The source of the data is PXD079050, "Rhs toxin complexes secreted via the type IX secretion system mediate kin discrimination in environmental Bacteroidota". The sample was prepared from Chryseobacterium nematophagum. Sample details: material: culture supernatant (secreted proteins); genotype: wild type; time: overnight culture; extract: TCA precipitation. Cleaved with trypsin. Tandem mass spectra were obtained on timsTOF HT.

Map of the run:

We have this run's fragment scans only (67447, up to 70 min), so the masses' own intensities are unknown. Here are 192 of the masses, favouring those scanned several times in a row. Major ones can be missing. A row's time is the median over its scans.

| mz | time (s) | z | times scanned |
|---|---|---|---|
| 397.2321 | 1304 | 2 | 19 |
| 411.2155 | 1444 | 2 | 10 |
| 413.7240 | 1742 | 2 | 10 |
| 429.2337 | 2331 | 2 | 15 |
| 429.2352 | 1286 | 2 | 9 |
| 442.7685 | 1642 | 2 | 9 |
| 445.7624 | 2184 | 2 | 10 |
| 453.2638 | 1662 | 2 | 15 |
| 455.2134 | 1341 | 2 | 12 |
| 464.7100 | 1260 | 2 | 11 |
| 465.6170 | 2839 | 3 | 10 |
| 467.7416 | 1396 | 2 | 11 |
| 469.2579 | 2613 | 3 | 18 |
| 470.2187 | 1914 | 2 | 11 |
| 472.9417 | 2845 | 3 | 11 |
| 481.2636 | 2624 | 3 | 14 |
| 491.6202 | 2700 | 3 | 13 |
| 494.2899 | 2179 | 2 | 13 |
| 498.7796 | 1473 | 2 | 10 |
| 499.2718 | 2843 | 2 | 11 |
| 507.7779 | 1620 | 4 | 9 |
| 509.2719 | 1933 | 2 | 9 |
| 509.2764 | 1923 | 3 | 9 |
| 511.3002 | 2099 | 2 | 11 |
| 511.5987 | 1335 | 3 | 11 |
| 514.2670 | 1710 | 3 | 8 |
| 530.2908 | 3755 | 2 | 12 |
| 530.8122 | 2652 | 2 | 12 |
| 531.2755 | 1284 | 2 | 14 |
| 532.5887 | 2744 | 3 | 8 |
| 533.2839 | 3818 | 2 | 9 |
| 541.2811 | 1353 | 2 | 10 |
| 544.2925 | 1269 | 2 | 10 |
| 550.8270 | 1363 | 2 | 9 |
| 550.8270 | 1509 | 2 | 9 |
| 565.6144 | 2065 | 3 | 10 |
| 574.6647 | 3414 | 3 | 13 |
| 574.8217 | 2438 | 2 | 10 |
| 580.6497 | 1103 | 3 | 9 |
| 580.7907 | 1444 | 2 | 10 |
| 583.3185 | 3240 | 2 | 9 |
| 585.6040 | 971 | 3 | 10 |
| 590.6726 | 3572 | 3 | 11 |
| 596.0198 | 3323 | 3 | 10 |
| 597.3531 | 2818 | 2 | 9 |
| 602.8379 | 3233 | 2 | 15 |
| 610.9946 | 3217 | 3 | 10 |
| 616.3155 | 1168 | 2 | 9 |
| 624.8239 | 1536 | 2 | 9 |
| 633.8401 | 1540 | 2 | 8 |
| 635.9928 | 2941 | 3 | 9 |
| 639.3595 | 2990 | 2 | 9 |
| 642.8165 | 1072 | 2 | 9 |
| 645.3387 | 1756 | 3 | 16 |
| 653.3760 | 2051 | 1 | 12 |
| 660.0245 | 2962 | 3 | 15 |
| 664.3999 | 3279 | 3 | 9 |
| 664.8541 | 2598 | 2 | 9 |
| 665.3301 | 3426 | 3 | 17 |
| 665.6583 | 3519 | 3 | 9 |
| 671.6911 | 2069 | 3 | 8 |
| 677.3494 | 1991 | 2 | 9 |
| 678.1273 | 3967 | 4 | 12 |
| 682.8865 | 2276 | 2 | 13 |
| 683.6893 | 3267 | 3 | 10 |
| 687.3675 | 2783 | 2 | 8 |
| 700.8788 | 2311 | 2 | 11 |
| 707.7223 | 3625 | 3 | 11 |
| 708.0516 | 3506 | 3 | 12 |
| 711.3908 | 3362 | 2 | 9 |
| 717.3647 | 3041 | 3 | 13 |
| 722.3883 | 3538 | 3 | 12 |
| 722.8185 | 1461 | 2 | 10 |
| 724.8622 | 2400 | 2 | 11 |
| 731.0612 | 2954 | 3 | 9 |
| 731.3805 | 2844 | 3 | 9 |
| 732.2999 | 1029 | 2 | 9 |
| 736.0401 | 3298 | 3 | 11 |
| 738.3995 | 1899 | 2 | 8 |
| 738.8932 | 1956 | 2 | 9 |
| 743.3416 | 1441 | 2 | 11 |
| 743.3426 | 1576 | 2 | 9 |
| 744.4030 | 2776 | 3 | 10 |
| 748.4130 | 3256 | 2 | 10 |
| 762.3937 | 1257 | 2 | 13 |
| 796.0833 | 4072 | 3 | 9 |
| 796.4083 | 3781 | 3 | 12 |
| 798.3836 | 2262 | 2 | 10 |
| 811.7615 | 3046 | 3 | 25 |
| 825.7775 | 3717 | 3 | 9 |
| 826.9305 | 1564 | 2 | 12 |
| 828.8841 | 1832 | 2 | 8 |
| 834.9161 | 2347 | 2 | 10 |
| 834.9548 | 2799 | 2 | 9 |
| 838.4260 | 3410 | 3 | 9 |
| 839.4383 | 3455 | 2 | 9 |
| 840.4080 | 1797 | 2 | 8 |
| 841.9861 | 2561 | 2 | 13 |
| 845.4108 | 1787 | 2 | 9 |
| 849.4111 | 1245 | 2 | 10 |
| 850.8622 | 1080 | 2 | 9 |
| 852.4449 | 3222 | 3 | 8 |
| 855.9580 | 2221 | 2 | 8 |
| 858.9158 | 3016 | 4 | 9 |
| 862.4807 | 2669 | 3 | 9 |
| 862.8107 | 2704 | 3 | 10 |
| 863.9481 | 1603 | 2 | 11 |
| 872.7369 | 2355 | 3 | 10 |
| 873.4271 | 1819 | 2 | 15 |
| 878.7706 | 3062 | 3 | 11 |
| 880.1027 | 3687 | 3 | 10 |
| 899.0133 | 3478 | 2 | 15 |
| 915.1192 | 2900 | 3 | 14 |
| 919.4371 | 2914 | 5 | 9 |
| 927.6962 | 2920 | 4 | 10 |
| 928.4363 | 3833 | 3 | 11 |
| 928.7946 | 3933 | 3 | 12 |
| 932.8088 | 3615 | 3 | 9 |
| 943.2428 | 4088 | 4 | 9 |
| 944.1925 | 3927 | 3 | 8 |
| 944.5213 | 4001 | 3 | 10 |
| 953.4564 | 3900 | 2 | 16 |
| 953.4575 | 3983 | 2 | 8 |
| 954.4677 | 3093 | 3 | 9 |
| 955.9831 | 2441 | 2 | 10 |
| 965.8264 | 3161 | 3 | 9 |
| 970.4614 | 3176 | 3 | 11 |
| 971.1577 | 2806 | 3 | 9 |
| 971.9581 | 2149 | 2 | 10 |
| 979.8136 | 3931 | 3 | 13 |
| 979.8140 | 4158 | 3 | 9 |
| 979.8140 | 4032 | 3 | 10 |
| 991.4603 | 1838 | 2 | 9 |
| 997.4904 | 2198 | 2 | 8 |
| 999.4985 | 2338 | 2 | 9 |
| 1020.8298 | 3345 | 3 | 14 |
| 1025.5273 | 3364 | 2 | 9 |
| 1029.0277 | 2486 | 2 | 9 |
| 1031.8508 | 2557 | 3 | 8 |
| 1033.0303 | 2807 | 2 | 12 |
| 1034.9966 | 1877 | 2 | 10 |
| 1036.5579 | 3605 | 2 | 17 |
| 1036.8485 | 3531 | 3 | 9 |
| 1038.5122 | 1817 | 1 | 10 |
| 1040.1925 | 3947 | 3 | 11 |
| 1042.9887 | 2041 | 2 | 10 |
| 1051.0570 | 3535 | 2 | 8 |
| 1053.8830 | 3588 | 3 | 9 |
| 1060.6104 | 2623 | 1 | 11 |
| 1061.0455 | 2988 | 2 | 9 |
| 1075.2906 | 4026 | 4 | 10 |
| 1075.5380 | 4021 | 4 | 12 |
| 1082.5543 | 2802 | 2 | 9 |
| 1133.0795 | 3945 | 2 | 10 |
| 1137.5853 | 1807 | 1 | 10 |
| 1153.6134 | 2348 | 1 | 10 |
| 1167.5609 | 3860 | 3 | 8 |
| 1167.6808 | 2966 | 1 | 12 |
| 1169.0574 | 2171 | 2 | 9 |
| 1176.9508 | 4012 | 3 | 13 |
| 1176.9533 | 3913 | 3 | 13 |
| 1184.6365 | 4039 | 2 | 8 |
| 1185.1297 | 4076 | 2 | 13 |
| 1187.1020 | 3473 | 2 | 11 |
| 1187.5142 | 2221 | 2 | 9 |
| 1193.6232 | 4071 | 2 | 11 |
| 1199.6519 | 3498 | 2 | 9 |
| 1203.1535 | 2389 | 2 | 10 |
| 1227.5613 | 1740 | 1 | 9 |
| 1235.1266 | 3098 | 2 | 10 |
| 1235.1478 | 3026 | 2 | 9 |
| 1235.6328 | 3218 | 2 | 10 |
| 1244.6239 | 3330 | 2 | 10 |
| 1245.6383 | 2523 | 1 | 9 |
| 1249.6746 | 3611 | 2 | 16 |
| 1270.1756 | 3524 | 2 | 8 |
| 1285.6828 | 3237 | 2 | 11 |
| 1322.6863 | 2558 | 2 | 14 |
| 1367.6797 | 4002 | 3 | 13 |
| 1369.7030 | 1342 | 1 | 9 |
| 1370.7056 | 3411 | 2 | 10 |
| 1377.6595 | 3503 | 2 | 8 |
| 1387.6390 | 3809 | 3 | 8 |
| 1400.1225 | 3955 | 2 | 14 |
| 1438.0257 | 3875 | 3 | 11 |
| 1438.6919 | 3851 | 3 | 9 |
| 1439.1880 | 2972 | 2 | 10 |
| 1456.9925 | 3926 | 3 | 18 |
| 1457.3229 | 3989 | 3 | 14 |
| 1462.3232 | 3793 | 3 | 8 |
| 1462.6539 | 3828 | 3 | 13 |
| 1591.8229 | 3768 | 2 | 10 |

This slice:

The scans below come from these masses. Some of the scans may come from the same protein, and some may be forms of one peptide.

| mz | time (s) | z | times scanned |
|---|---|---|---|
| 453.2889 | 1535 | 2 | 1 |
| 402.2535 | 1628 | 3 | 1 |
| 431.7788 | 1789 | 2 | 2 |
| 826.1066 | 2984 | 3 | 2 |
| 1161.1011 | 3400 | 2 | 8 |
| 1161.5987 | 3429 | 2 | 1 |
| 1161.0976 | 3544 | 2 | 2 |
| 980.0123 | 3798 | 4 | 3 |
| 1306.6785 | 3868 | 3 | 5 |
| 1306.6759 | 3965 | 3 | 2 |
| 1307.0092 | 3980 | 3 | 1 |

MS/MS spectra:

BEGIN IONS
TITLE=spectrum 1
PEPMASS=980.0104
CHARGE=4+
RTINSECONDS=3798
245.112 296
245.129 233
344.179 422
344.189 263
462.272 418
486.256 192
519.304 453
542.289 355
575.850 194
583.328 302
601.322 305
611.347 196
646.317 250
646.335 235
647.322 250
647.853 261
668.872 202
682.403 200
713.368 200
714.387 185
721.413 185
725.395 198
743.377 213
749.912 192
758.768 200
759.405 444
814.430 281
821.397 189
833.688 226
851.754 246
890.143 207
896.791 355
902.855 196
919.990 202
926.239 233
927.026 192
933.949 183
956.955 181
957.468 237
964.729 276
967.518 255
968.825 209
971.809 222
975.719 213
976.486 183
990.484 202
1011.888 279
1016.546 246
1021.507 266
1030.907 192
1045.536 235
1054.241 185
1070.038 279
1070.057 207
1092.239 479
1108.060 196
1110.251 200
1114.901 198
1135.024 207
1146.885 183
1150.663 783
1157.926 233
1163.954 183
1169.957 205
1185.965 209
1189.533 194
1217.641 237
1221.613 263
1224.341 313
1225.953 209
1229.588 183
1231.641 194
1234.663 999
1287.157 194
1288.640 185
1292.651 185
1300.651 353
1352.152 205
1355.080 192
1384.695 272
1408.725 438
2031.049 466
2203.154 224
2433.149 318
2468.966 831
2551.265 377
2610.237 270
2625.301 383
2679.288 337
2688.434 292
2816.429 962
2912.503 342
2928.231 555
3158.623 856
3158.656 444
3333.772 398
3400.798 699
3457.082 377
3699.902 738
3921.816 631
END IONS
Leading candidate: RVLNALQQNIANYEQQFGEIKEVEPFVLGASNVQA, probable
Annotation:
y7: 646.317
y8: 759.405
y12: 1231.641
b8++: 462.272
b9++: 519.304
b10: 1150.663
b11++: 611.347
b13++: 749.912
b14++: 814.430
b17: 2031.049
b25: 2912.503
b27: 3158.623
b29+++: 1110.251
b33: 3699.902
y24-NH3: 2679.288
internal KEVE: 486.256

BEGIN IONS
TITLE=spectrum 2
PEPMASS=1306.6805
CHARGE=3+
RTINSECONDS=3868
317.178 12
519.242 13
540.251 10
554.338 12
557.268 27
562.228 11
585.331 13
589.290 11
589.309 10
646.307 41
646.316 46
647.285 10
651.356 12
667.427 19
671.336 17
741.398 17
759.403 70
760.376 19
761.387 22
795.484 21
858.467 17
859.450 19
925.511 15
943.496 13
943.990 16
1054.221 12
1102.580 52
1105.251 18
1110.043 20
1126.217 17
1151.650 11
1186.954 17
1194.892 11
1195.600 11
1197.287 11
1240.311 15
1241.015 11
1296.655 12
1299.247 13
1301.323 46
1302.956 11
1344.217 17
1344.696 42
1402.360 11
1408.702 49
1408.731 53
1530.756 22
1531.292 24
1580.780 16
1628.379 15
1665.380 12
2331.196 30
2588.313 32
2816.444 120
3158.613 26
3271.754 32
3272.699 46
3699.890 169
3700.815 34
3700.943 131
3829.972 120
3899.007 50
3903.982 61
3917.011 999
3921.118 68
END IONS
Leading candidate: RVLNALQQ[Deamidated]NIANYEQQFGEIKEVEPFVLGASNVQA, uncertain or RVLNALQQN[Deamidated]IANYEQQFGEIKEVEPFVLGASNVQA, outside chance
These differ only in where the modification sits.
Annotation, assuming the first:
y3: 317.178
y6: 589.290
y7: 646.316
y8: 759.403
y9: 858.467
y11: 1102.580
y18++: 943.990
b5: 554.338
b6: 667.427
b7: 795.484
b10: 1151.650
b20: 2331.196
b22: 2588.313
b23++: 1344.217
b24: 2816.444
b24++: 1408.702
b26++: 1530.756
b28: 3272.699
b29++: 1665.380
b33: 3700.943
y8-H2O: 741.398

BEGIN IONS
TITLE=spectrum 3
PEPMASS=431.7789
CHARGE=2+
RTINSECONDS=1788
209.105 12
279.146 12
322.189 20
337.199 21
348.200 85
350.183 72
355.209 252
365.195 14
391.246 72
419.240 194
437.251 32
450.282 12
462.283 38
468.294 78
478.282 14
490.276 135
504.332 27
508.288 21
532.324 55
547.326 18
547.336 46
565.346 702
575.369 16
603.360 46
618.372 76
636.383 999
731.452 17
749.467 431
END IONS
Leading candidate: ILAPLHAK, secure
Annotation:
y3: 355.209
y4: 468.294
y5: 565.346
y6: 636.383
y7: 749.467
y3-H2O: 337.199
y4-H2O: 450.282
internal HA: 209.105
internal LHA: 322.189
internal PLH: 348.200
internal APLH: 419.240

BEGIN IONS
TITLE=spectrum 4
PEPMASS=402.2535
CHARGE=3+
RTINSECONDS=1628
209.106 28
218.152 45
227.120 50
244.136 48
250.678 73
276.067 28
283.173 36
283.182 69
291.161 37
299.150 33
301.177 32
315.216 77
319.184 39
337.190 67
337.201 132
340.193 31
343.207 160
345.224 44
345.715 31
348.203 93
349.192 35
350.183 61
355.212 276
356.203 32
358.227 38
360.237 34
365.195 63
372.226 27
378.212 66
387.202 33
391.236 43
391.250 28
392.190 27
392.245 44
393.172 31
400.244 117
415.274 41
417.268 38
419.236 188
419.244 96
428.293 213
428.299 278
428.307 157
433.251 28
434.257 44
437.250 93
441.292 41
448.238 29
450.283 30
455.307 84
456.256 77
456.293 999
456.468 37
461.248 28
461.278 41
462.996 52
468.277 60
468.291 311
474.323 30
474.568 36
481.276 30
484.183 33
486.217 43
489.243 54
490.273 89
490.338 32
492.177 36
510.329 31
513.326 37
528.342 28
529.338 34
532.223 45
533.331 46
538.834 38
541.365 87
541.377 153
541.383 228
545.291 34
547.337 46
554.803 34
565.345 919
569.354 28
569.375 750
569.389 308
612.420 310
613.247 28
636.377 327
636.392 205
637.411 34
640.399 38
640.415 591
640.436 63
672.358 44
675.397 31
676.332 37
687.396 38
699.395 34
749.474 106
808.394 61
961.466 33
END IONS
Compared with scan 3, this peptide measures about 342.20 Da heavier. Recurring here: scan 3's y3, y4, y5, y6 and y7.
Leading candidate: SRVILAPLHAK, secure
Annotation:
y2: 218.152
y3: 355.212
y4: 468.291
y5: 565.345
y5++: 283.173
y6: 636.377
y7: 749.474
b2: 244.136
b3: 343.207
b4: 456.293
b5: 569.375
b6: 640.415
y4-H2O: 450.283
b7-H2O++: 360.237
b8-NH3++: 417.268
a3: 315.216
a4: 428.299
a5: 541.383
a6: 612.420
internal PLH: 348.203
internal APLH: 419.236

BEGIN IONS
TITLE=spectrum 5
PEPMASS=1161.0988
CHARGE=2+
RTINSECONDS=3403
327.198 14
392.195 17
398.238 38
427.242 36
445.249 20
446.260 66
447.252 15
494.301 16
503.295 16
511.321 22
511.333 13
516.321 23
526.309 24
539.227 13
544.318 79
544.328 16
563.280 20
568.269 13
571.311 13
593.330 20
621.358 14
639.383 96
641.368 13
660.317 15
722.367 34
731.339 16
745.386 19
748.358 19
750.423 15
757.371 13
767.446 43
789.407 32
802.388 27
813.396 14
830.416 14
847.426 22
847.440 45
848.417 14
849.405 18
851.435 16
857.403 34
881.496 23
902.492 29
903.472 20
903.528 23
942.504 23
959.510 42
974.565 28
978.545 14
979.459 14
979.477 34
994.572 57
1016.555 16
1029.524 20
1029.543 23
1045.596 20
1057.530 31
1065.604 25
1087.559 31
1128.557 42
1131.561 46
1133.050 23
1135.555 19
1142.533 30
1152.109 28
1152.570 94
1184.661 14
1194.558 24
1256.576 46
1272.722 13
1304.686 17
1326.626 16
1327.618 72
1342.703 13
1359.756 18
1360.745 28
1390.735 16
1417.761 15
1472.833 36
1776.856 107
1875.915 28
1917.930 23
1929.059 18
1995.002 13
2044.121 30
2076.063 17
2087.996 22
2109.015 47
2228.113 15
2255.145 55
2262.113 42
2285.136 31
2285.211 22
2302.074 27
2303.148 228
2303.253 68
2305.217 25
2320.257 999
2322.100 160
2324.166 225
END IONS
Leading candidate: VLNALQQNIANYEQQ[Deamidated]FGEIK, probable or VLNALQQNIANYEQ[Deamidated]QFGEIK, outside chance
These differ only in where the modification sits.
Annotation, assuming the first:
y4: 446.260
y5: 593.330
y6: 722.367
y8: 979.477
y9: 1142.533
y10: 1256.576
y11: 1327.618
y17: 1995.002
y18: 2109.015
b3: 327.198
b4: 398.238
b5: 511.321
b6: 639.383
b7: 767.446
b8: 881.496
b9: 994.572
b10: 1065.604
b12: 1342.703
b16: 1875.915
b5-NH3: 494.301
b7-NH3: 750.423
prec-H2O++: 1152.109
prec-NH3++: 1152.570

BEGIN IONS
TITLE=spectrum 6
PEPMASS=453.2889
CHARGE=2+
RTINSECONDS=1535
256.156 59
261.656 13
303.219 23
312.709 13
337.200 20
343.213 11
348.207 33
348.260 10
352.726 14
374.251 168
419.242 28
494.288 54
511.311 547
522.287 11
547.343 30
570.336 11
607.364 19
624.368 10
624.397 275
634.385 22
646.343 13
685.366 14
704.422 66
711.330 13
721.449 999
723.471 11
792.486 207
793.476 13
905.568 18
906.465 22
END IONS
Leading candidate: LAPLHAKR, secure
Annotation:
y3: 374.251
y4: 511.311
y4++: 256.156
y5: 624.397
y6: 721.449
y7: 792.486
y4-NH3: 494.288
y5-NH3: 607.364
y6-NH3: 704.422
prec: 905.568
internal HAK: 337.200
internal PLH: 348.207
internal APLH: 419.242

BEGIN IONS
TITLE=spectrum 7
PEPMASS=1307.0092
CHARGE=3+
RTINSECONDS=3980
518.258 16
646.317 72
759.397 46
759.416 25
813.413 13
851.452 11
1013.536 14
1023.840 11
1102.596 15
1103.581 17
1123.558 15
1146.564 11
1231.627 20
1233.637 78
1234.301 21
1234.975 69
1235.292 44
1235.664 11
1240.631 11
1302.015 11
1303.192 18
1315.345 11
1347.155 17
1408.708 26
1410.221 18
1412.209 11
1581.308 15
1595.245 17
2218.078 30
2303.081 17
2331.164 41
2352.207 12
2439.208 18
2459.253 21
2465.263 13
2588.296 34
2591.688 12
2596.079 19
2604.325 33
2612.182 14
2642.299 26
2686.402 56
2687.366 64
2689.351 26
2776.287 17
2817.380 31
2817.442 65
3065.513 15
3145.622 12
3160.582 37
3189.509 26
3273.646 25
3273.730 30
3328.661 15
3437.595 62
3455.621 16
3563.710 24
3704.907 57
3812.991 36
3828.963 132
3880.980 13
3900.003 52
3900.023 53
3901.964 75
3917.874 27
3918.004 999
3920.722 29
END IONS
Leading candidate: RVLN[Deamidated]ALQQNIANYEQQFGEIKEVEPFVLGASNVQA picked at isotope +1, probable
Annotation:
y5: 518.258
y7: 646.317
y8: 759.397
y11: 1102.596
y12: 1231.627
b19: 2218.078
b20: 2331.164
b21: 2459.253
b22: 2588.296
b23: 2687.366
b24++: 1408.708
b34: 3828.963
prec: 3918.004

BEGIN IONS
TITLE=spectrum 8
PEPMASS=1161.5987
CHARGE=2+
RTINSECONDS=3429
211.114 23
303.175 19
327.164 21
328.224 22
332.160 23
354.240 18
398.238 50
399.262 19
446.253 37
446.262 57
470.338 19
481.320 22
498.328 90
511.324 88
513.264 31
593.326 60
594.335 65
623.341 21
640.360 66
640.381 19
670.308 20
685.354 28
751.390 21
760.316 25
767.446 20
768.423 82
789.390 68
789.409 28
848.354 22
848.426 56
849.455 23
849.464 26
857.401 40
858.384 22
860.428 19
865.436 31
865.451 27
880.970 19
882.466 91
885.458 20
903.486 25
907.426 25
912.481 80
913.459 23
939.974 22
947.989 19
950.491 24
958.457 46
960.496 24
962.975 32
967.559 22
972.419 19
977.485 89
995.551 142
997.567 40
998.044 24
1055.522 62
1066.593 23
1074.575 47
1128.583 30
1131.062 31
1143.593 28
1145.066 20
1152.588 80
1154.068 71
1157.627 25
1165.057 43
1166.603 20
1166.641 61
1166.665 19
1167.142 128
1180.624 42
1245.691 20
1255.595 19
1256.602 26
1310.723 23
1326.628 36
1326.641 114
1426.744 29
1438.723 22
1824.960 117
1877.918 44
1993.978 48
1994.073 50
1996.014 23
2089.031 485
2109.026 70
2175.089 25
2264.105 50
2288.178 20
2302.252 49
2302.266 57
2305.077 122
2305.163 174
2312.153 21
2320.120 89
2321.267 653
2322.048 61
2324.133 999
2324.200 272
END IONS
Leading candidate: VLNALQ[Deamidated]QNIANYEQQFGEIK picked at isotope +1, favoured
Annotation:
y4: 446.262
y5: 593.326
y7: 849.455
y10: 1255.595
y11: 1326.628
y18: 2109.026
b4: 398.238
b5: 511.324
b6: 640.360
b7: 768.423
b8: 882.466
b9: 995.551
b10: 1066.593
b11: 1180.624
b19: 2175.089
b6-NH3: 623.341
b7-NH3: 751.390
b8-NH3: 865.436
a9: 967.559
prec-NH3++: 1152.588
y5 M+1: 594.335
y10 M+1: 1256.602

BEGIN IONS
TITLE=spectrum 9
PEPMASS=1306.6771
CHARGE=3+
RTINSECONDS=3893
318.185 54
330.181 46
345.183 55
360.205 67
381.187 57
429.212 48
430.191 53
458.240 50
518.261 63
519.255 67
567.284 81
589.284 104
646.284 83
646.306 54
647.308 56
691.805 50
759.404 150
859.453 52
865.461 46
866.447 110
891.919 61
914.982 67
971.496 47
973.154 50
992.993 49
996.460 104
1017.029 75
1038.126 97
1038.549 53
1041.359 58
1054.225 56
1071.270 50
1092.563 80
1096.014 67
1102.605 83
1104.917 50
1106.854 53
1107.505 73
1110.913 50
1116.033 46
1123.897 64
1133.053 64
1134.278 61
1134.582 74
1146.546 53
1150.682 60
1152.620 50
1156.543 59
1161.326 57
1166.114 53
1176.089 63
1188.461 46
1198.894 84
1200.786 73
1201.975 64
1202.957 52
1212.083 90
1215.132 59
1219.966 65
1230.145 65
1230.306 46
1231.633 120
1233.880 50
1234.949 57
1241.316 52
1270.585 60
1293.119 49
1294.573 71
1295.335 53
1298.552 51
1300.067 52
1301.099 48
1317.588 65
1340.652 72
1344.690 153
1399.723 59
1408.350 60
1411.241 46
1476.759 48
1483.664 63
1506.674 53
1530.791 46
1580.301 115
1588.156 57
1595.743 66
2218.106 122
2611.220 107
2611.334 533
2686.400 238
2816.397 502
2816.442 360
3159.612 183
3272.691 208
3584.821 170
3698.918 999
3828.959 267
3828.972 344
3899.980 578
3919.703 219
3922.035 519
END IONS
Leading candidate: RVLNALQQNIANYEQ[Deamidated]QFGEIKEVEPFVLGASNVQA, outside chance or RVLNALQQNIANYEQQ[Deamidated]FGEIKEVEPFVLGASNVQA, outside chance or RVLNALQQNIAN[Deamidated]YEQQFGEIKEVEPFVLGASNVQA, outside chance
These differ only in where the modification sits.
Annotation, assuming the first:
y5: 518.261
y6: 589.284
y7: 646.306
y8: 759.404
y11: 1102.605
y12: 1231.633
b10: 1150.682
b19: 2218.106
b20++: 1166.114
b21++: 1230.145
b24: 2816.442
b26++: 1530.791
b27: 3159.612
b27++: 1580.301
b28: 3272.691
b34: 3828.959
y24-NH3++: 1340.652
b24-H2O++: 1399.723
b32-NH3: 3584.821
internal SNVQ: 429.212

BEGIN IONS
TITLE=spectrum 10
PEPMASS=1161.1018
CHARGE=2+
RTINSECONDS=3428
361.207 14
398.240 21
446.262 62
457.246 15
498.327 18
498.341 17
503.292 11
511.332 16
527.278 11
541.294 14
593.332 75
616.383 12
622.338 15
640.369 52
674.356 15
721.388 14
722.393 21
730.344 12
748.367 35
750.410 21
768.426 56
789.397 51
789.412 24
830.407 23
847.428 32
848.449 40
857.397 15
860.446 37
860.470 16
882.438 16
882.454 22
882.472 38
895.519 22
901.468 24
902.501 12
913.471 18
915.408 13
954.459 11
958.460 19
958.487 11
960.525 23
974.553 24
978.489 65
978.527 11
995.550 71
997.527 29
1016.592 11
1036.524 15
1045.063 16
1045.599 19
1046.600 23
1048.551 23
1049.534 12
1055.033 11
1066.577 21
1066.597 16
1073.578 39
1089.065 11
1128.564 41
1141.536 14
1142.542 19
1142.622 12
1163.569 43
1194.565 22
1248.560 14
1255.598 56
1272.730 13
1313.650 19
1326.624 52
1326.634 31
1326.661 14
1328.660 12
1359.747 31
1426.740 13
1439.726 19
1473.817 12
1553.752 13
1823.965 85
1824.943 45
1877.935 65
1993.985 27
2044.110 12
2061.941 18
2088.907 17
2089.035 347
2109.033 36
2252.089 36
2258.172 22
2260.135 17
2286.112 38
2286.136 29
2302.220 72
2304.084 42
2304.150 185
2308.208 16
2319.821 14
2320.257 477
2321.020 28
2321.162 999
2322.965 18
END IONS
The same precursor as scan 5 and at about the same time. A modification may sit on another residue here, which would move the fragments between the two sites. Shared peaks include that scan's b4, b5, y4, y5 and y18.
Leading candidate: VLNALQ[Deamidated]QNIANYEQQFGEIK, probable
Annotation:
y4: 446.262
y5: 593.332
y6: 721.388
y8: 978.489
y10: 1255.598
y11: 1326.634
y12: 1439.726
y13: 1553.752
y18: 2109.033
y18++: 1055.033
b4: 398.240
b5: 511.332
b6: 640.369
b7: 768.426
b8: 882.472
b9: 995.550
b10: 1066.597
b7-H2O: 750.410
b9-NH3: 978.527
b12-NH3: 1326.661

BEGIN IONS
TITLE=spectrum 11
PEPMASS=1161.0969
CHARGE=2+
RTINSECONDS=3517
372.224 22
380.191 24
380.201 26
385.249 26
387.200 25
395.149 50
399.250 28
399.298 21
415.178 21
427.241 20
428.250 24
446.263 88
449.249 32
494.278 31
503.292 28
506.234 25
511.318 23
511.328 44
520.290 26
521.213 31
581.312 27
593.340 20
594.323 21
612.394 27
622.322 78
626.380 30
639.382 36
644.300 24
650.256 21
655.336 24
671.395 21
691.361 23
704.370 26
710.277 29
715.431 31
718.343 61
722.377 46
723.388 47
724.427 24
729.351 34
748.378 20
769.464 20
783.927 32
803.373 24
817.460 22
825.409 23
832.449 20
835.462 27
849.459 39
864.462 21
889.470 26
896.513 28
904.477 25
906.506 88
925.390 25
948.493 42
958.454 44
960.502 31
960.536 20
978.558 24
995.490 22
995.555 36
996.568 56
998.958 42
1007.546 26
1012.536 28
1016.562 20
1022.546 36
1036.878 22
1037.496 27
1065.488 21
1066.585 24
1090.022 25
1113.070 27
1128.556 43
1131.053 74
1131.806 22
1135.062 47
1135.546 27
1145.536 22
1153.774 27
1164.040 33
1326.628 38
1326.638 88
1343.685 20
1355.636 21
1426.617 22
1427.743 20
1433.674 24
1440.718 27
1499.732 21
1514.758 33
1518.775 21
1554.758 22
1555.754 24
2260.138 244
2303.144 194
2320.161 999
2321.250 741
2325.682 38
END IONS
The same precursor as scan 5, but 2 min later. A modification may sit on another residue here, which would move the fragments between the two sites. Recurring here: that scan's b5, b6, y4 and y5.
Leading candidate: VLNALQQN[Deamidated]IANYEQQFGEIK, favoured or VLNALQQ[Deamidated]NIANYEQQFGEIK, outside chance
These differ only in where the modification sits.
Annotation, assuming the first:
y4: 446.263
y5: 593.340
y7: 849.459
y11: 1326.628
y13: 1554.758
b5: 511.328
b6: 639.382
b9: 995.555
b10: 1066.585
b12: 1343.685
y4-H2O: 428.250
y6-NH3: 704.370
b8-H2O: 864.462
y13 M+1: 1555.754

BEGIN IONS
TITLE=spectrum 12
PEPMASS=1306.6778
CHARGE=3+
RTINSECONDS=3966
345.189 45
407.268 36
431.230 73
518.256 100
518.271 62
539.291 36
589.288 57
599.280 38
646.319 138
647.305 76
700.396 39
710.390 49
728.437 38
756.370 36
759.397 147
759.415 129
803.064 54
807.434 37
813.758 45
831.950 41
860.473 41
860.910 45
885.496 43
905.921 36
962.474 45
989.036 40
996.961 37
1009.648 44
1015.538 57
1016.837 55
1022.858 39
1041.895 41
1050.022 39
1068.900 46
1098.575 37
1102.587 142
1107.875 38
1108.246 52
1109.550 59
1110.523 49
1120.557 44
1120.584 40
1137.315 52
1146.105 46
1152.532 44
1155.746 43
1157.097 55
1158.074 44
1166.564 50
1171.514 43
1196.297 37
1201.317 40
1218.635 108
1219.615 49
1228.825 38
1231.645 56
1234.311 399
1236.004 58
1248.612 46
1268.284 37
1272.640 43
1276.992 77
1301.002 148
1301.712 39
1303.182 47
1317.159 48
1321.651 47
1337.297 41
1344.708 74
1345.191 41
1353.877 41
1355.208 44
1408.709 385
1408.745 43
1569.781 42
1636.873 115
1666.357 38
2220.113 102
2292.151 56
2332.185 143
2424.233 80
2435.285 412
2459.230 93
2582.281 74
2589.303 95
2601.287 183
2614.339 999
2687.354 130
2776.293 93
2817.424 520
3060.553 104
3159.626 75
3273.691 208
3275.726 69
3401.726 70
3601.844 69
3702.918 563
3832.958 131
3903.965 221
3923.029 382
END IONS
Leading candidate: RVLNALQ[Deamidated]QNIANYEQQFGEIKEVEPFVLGASNVQA, outside chance or RVLNALQQ[Deamidated]NIANYEQQFGEIKEVEPFVLGASNVQA, outside chance or RVLN[Deamidated]ALQQNIANYEQQFGEIKEVEPFVLGASNVQA, outside chance or RVLNALQQN[Deamidated]IANYEQQFGEIKEVEPFVLGASNVQA, outside chance
These differ only in where the modification sits.
Annotation, assuming the first:
y4: 431.230
y5: 518.256
y6: 589.288
y7: 646.319
y8: 759.397
y11: 1102.587
y12: 1231.645
y23: 2582.281
b19++: 1109.550
b21: 2459.230
b23: 2687.354
b24++: 1408.709
b26: 3060.553
b27: 3159.626
b28++: 1636.873
b32: 3601.844
b20-H2O++: 1157.097
prec-NH3+++: 1301.002

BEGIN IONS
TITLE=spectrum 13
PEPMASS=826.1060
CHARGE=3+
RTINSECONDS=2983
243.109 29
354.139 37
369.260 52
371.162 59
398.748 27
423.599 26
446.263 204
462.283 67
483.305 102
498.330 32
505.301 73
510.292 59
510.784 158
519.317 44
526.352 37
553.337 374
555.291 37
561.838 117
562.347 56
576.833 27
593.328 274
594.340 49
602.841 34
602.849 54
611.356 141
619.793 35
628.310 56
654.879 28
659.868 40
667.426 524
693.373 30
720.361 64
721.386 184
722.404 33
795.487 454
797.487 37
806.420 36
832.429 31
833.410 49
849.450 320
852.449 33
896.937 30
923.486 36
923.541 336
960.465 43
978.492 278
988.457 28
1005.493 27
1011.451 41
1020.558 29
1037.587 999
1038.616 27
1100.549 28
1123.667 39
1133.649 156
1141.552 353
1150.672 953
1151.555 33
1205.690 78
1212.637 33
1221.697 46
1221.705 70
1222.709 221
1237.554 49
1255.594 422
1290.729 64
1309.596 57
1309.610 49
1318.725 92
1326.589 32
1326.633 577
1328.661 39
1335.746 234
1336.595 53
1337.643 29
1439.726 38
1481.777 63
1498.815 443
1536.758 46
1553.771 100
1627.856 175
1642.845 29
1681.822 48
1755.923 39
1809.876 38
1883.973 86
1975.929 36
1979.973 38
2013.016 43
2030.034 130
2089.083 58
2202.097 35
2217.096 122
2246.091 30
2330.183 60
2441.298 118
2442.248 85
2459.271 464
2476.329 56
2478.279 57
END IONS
Relative to scan 10, the neutral mass is about 155.11 Da heavier. Recurring here: scan 10's y4, y5, y6, y8, y10, y11, y12 and y13. Moved by the same mass: that scan's b6 to 795.487 (b7 here), b7 to 923.541 (b8 here), b8 to 1037.587 (b9 here), b9 to 1150.672 (b10 here), b10 to 1221.705 (b11 here).
Leading candidate: RVLNALQQNIANYEQQFGEIK, secure
Annotation:
y4: 446.263
y5: 593.328
y6: 721.386
y7: 849.450
y8: 978.492
y9: 1141.552
y10: 1255.594
y10++: 628.310
y11: 1326.633
y12: 1439.726
y12++: 720.361
y13: 1553.771
y14: 1681.822
y15: 1809.876
b3: 369.260
b4: 483.305
b6: 667.426
b7: 795.487
b8: 923.541
b9: 1037.587
b10: 1150.672
b11: 1221.705
b11++: 611.356
b12: 1335.746
b13: 1498.815
b14: 1627.856
b15: 1755.923
b16: 1883.973
b19: 2217.096
b20: 2330.183
y7-NH3: 832.429
y8-H2O: 960.465
y10-NH3++: 619.793
y11-NH3: 1309.610
y15-NH3++: 896.937
b9-NH3: 1020.558
b9-H2O++: 510.292
b9-NH3++: 510.784
b10-NH3: 1133.649
b11-NH3++: 602.841
b12-NH3: 1318.725
b12-NH3++: 659.868
b13-NH3: 1481.777
b17-H2O: 2013.016
b19-NH3++: 1100.549
internal QN: 243.109

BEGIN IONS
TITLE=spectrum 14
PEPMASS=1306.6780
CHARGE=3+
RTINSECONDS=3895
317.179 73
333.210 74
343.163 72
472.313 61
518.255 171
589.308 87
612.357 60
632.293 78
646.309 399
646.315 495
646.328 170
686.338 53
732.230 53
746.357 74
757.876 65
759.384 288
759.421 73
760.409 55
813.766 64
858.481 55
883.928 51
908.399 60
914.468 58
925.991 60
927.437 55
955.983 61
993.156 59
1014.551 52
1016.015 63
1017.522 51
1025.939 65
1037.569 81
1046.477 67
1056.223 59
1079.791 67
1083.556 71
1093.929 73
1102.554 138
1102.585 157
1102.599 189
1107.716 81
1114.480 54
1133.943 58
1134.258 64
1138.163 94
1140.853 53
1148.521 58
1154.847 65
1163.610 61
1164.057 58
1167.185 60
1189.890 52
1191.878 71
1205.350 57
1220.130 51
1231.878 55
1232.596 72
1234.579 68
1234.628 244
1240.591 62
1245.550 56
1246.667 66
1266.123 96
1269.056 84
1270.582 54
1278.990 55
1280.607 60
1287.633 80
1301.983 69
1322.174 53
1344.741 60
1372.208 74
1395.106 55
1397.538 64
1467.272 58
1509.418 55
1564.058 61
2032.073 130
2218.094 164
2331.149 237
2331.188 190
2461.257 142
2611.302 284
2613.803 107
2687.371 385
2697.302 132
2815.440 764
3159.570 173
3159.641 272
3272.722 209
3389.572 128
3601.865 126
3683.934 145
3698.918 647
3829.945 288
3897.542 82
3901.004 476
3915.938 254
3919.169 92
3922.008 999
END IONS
Leading candidate: RVLNALQQNIANYEQQ[Deamidated]FGEIKEVEPFVLGASNVQA, outside chance or RVLNALQQNIANYEQ[Deamidated]QFGEIKEVEPFVLGASNVQA, outside chance or RVLNALQQNIAN[Deamidated]YEQQFGEIKEVEPFVLGASNVQA, outside chance
These differ only in where the modification sits.
Annotation, assuming the first:
y3: 317.179
y5: 518.255
y7: 646.315
y8: 759.384
y9: 858.481
y11: 1102.585
y19++: 1017.522
y24: 2697.302
b9: 1037.569
b19: 2218.094
b20: 2331.188
b23: 2687.371
b27: 3159.641
b28: 3272.722
b32: 3601.865
b33-NH3: 3683.934

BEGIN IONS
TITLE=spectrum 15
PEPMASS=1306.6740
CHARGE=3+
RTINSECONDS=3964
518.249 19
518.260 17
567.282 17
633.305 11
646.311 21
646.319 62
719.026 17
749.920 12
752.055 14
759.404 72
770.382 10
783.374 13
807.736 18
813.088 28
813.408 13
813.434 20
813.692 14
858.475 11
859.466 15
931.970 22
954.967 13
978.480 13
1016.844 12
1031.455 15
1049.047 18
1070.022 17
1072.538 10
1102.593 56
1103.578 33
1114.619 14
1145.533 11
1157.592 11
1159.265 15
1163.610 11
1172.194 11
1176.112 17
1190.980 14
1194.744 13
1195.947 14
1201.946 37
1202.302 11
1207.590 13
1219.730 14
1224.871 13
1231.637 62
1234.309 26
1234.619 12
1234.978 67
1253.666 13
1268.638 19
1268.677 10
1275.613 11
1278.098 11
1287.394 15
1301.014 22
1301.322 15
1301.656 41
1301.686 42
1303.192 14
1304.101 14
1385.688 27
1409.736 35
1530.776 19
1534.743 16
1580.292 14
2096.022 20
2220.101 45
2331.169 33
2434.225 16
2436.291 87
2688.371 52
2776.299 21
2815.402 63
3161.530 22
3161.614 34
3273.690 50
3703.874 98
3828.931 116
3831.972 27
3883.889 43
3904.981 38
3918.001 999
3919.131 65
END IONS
Leading candidate: RVLNALQQNIANYEQQ[Deamidated]FGEIKEVEPFVLGASNVQA, outside chance or RVLNALQQNIANYEQ[Deamidated]QFGEIKEVEPFVLGASNVQA, outside chance or RVLNALQ[Deamidated]QNIANYEQQFGEIKEVEPFVLGASNVQA, outside chance or RVLNALQQ[Deamidated]NIANYEQQFGEIKEVEPFVLGASNVQA, outside chance
These differ only in where the modification sits.
Annotation, assuming the first:
y5: 518.260
y7: 646.319
y8: 759.404
y9: 858.475
y11: 1102.593
y12: 1231.637
b13++: 749.920
b20: 2331.169
b26++: 1530.776
b27++: 1580.292
b34: 3828.931
b20-NH3++: 1157.592
prec-NH3+++: 1301.014
prec: 3918.001

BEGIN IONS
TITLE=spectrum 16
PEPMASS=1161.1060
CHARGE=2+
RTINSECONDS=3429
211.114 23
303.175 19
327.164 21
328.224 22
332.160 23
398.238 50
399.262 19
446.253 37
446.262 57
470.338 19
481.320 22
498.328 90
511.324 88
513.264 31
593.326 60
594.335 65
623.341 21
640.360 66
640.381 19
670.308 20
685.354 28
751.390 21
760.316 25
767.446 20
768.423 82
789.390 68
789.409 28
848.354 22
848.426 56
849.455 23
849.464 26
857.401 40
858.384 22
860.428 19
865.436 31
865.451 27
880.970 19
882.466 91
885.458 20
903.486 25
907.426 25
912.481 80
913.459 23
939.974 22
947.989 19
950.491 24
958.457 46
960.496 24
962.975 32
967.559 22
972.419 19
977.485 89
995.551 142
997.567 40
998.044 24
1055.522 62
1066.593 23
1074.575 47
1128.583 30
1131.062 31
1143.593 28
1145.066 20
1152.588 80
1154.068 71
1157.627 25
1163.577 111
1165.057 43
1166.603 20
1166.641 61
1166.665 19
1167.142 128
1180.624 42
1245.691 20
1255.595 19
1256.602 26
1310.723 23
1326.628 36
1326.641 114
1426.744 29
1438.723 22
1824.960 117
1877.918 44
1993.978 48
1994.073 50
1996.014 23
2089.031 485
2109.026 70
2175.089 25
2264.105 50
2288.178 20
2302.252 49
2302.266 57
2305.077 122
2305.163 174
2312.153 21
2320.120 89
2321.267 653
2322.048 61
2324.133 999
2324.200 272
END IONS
Same precursor as scan 10 and at about the same time. Recurring here: that scan's b8, b9, b10, y4, y5, y10, y11 and y18.
Leading candidate: VLNALQ[Deamidated]QNIANYEQQFGEIK, secure
Annotation:
y4: 446.262
y5: 593.326
y7: 849.455
y10: 1255.595
y11: 1326.628
y18: 2109.026
b4: 398.238
b5: 511.324
b6: 640.360
b7: 768.423
b8: 882.466
b9: 995.551
b10: 1066.593
b11: 1180.624
b19: 2175.089
b6-NH3: 623.341
b7-NH3: 751.390
b8-NH3: 865.436
a9: 967.559
prec-NH3++: 1152.588
y10 M+1: 1256.602

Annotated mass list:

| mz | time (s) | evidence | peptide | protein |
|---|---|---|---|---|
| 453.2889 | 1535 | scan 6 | LAPLHAKR | DUF3467 domain-containing protein (A0A3M7L7V4) |
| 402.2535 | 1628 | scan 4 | SRVILAPLHAK | DUF3467 domain-containing protein (A0A3M7L7V4) |
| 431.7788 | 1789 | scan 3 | ILAPLHAK | DUF3467 domain-containing protein (A0A3M7L7V4) |
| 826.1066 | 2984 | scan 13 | RVLNALQQNIANYEQQFGEIK | DUF3467 domain-containing protein (A0A3M7L7V4) |
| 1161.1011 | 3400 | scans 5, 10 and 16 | VLNALQ[Deamidated]QNIANYEQQFGEIK | DUF3467 domain-containing protein (A0A3M7L7V4) |
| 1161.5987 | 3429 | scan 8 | VLNALQ[Deamidated]QNIANYEQQFGEIK picked at isotope +1 (uncertain) | DUF3467 domain-containing protein (A0A3M7L7V4), if the peptide is right |
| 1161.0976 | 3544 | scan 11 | VLNALQQN[Deamidated]IANYEQQFGEIK (uncertain) | DUF3467 domain-containing protein (A0A3M7L7V4), if the peptide is right |
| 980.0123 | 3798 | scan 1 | RVLNALQQNIANYEQQFGEIKEVEPFVLGASNVQA | DUF3467 domain-containing protein (A0A3M7L7V4) |
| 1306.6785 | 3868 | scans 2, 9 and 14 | RVLNALQQ[Deamidated]NIANYEQQFGEIKEVEPFVLGASNVQA (only a guess) | DUF3467 domain-containing protein (A0A3M7L7V4), if the peptide is right |
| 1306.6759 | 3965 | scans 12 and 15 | RVLNALQQNIANYEQQ[Deamidated]FGEIKEVEPFVLGASNVQA (only a guess) | DUF3467 domain-containing protein (A0A3M7L7V4), if the peptide is right |
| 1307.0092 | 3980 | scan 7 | RVLN[Deamidated]ALQQNIANYEQQFGEIKEVEPFVLGASNVQA picked at isotope +1 | DUF3467 domain-containing protein (A0A3M7L7V4) |

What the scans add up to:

- Scans 1, 3, 4, 5, 6, 7, 10, 13 and 16: 6 peptides of DUF3467 domain-containing protein (D1631_16835, A0A3M7L7V4). These scans cover residues 56-101 of its 101 residues. Scans 2, 8, 9, 11, 12, 14 and 15 may belong here too.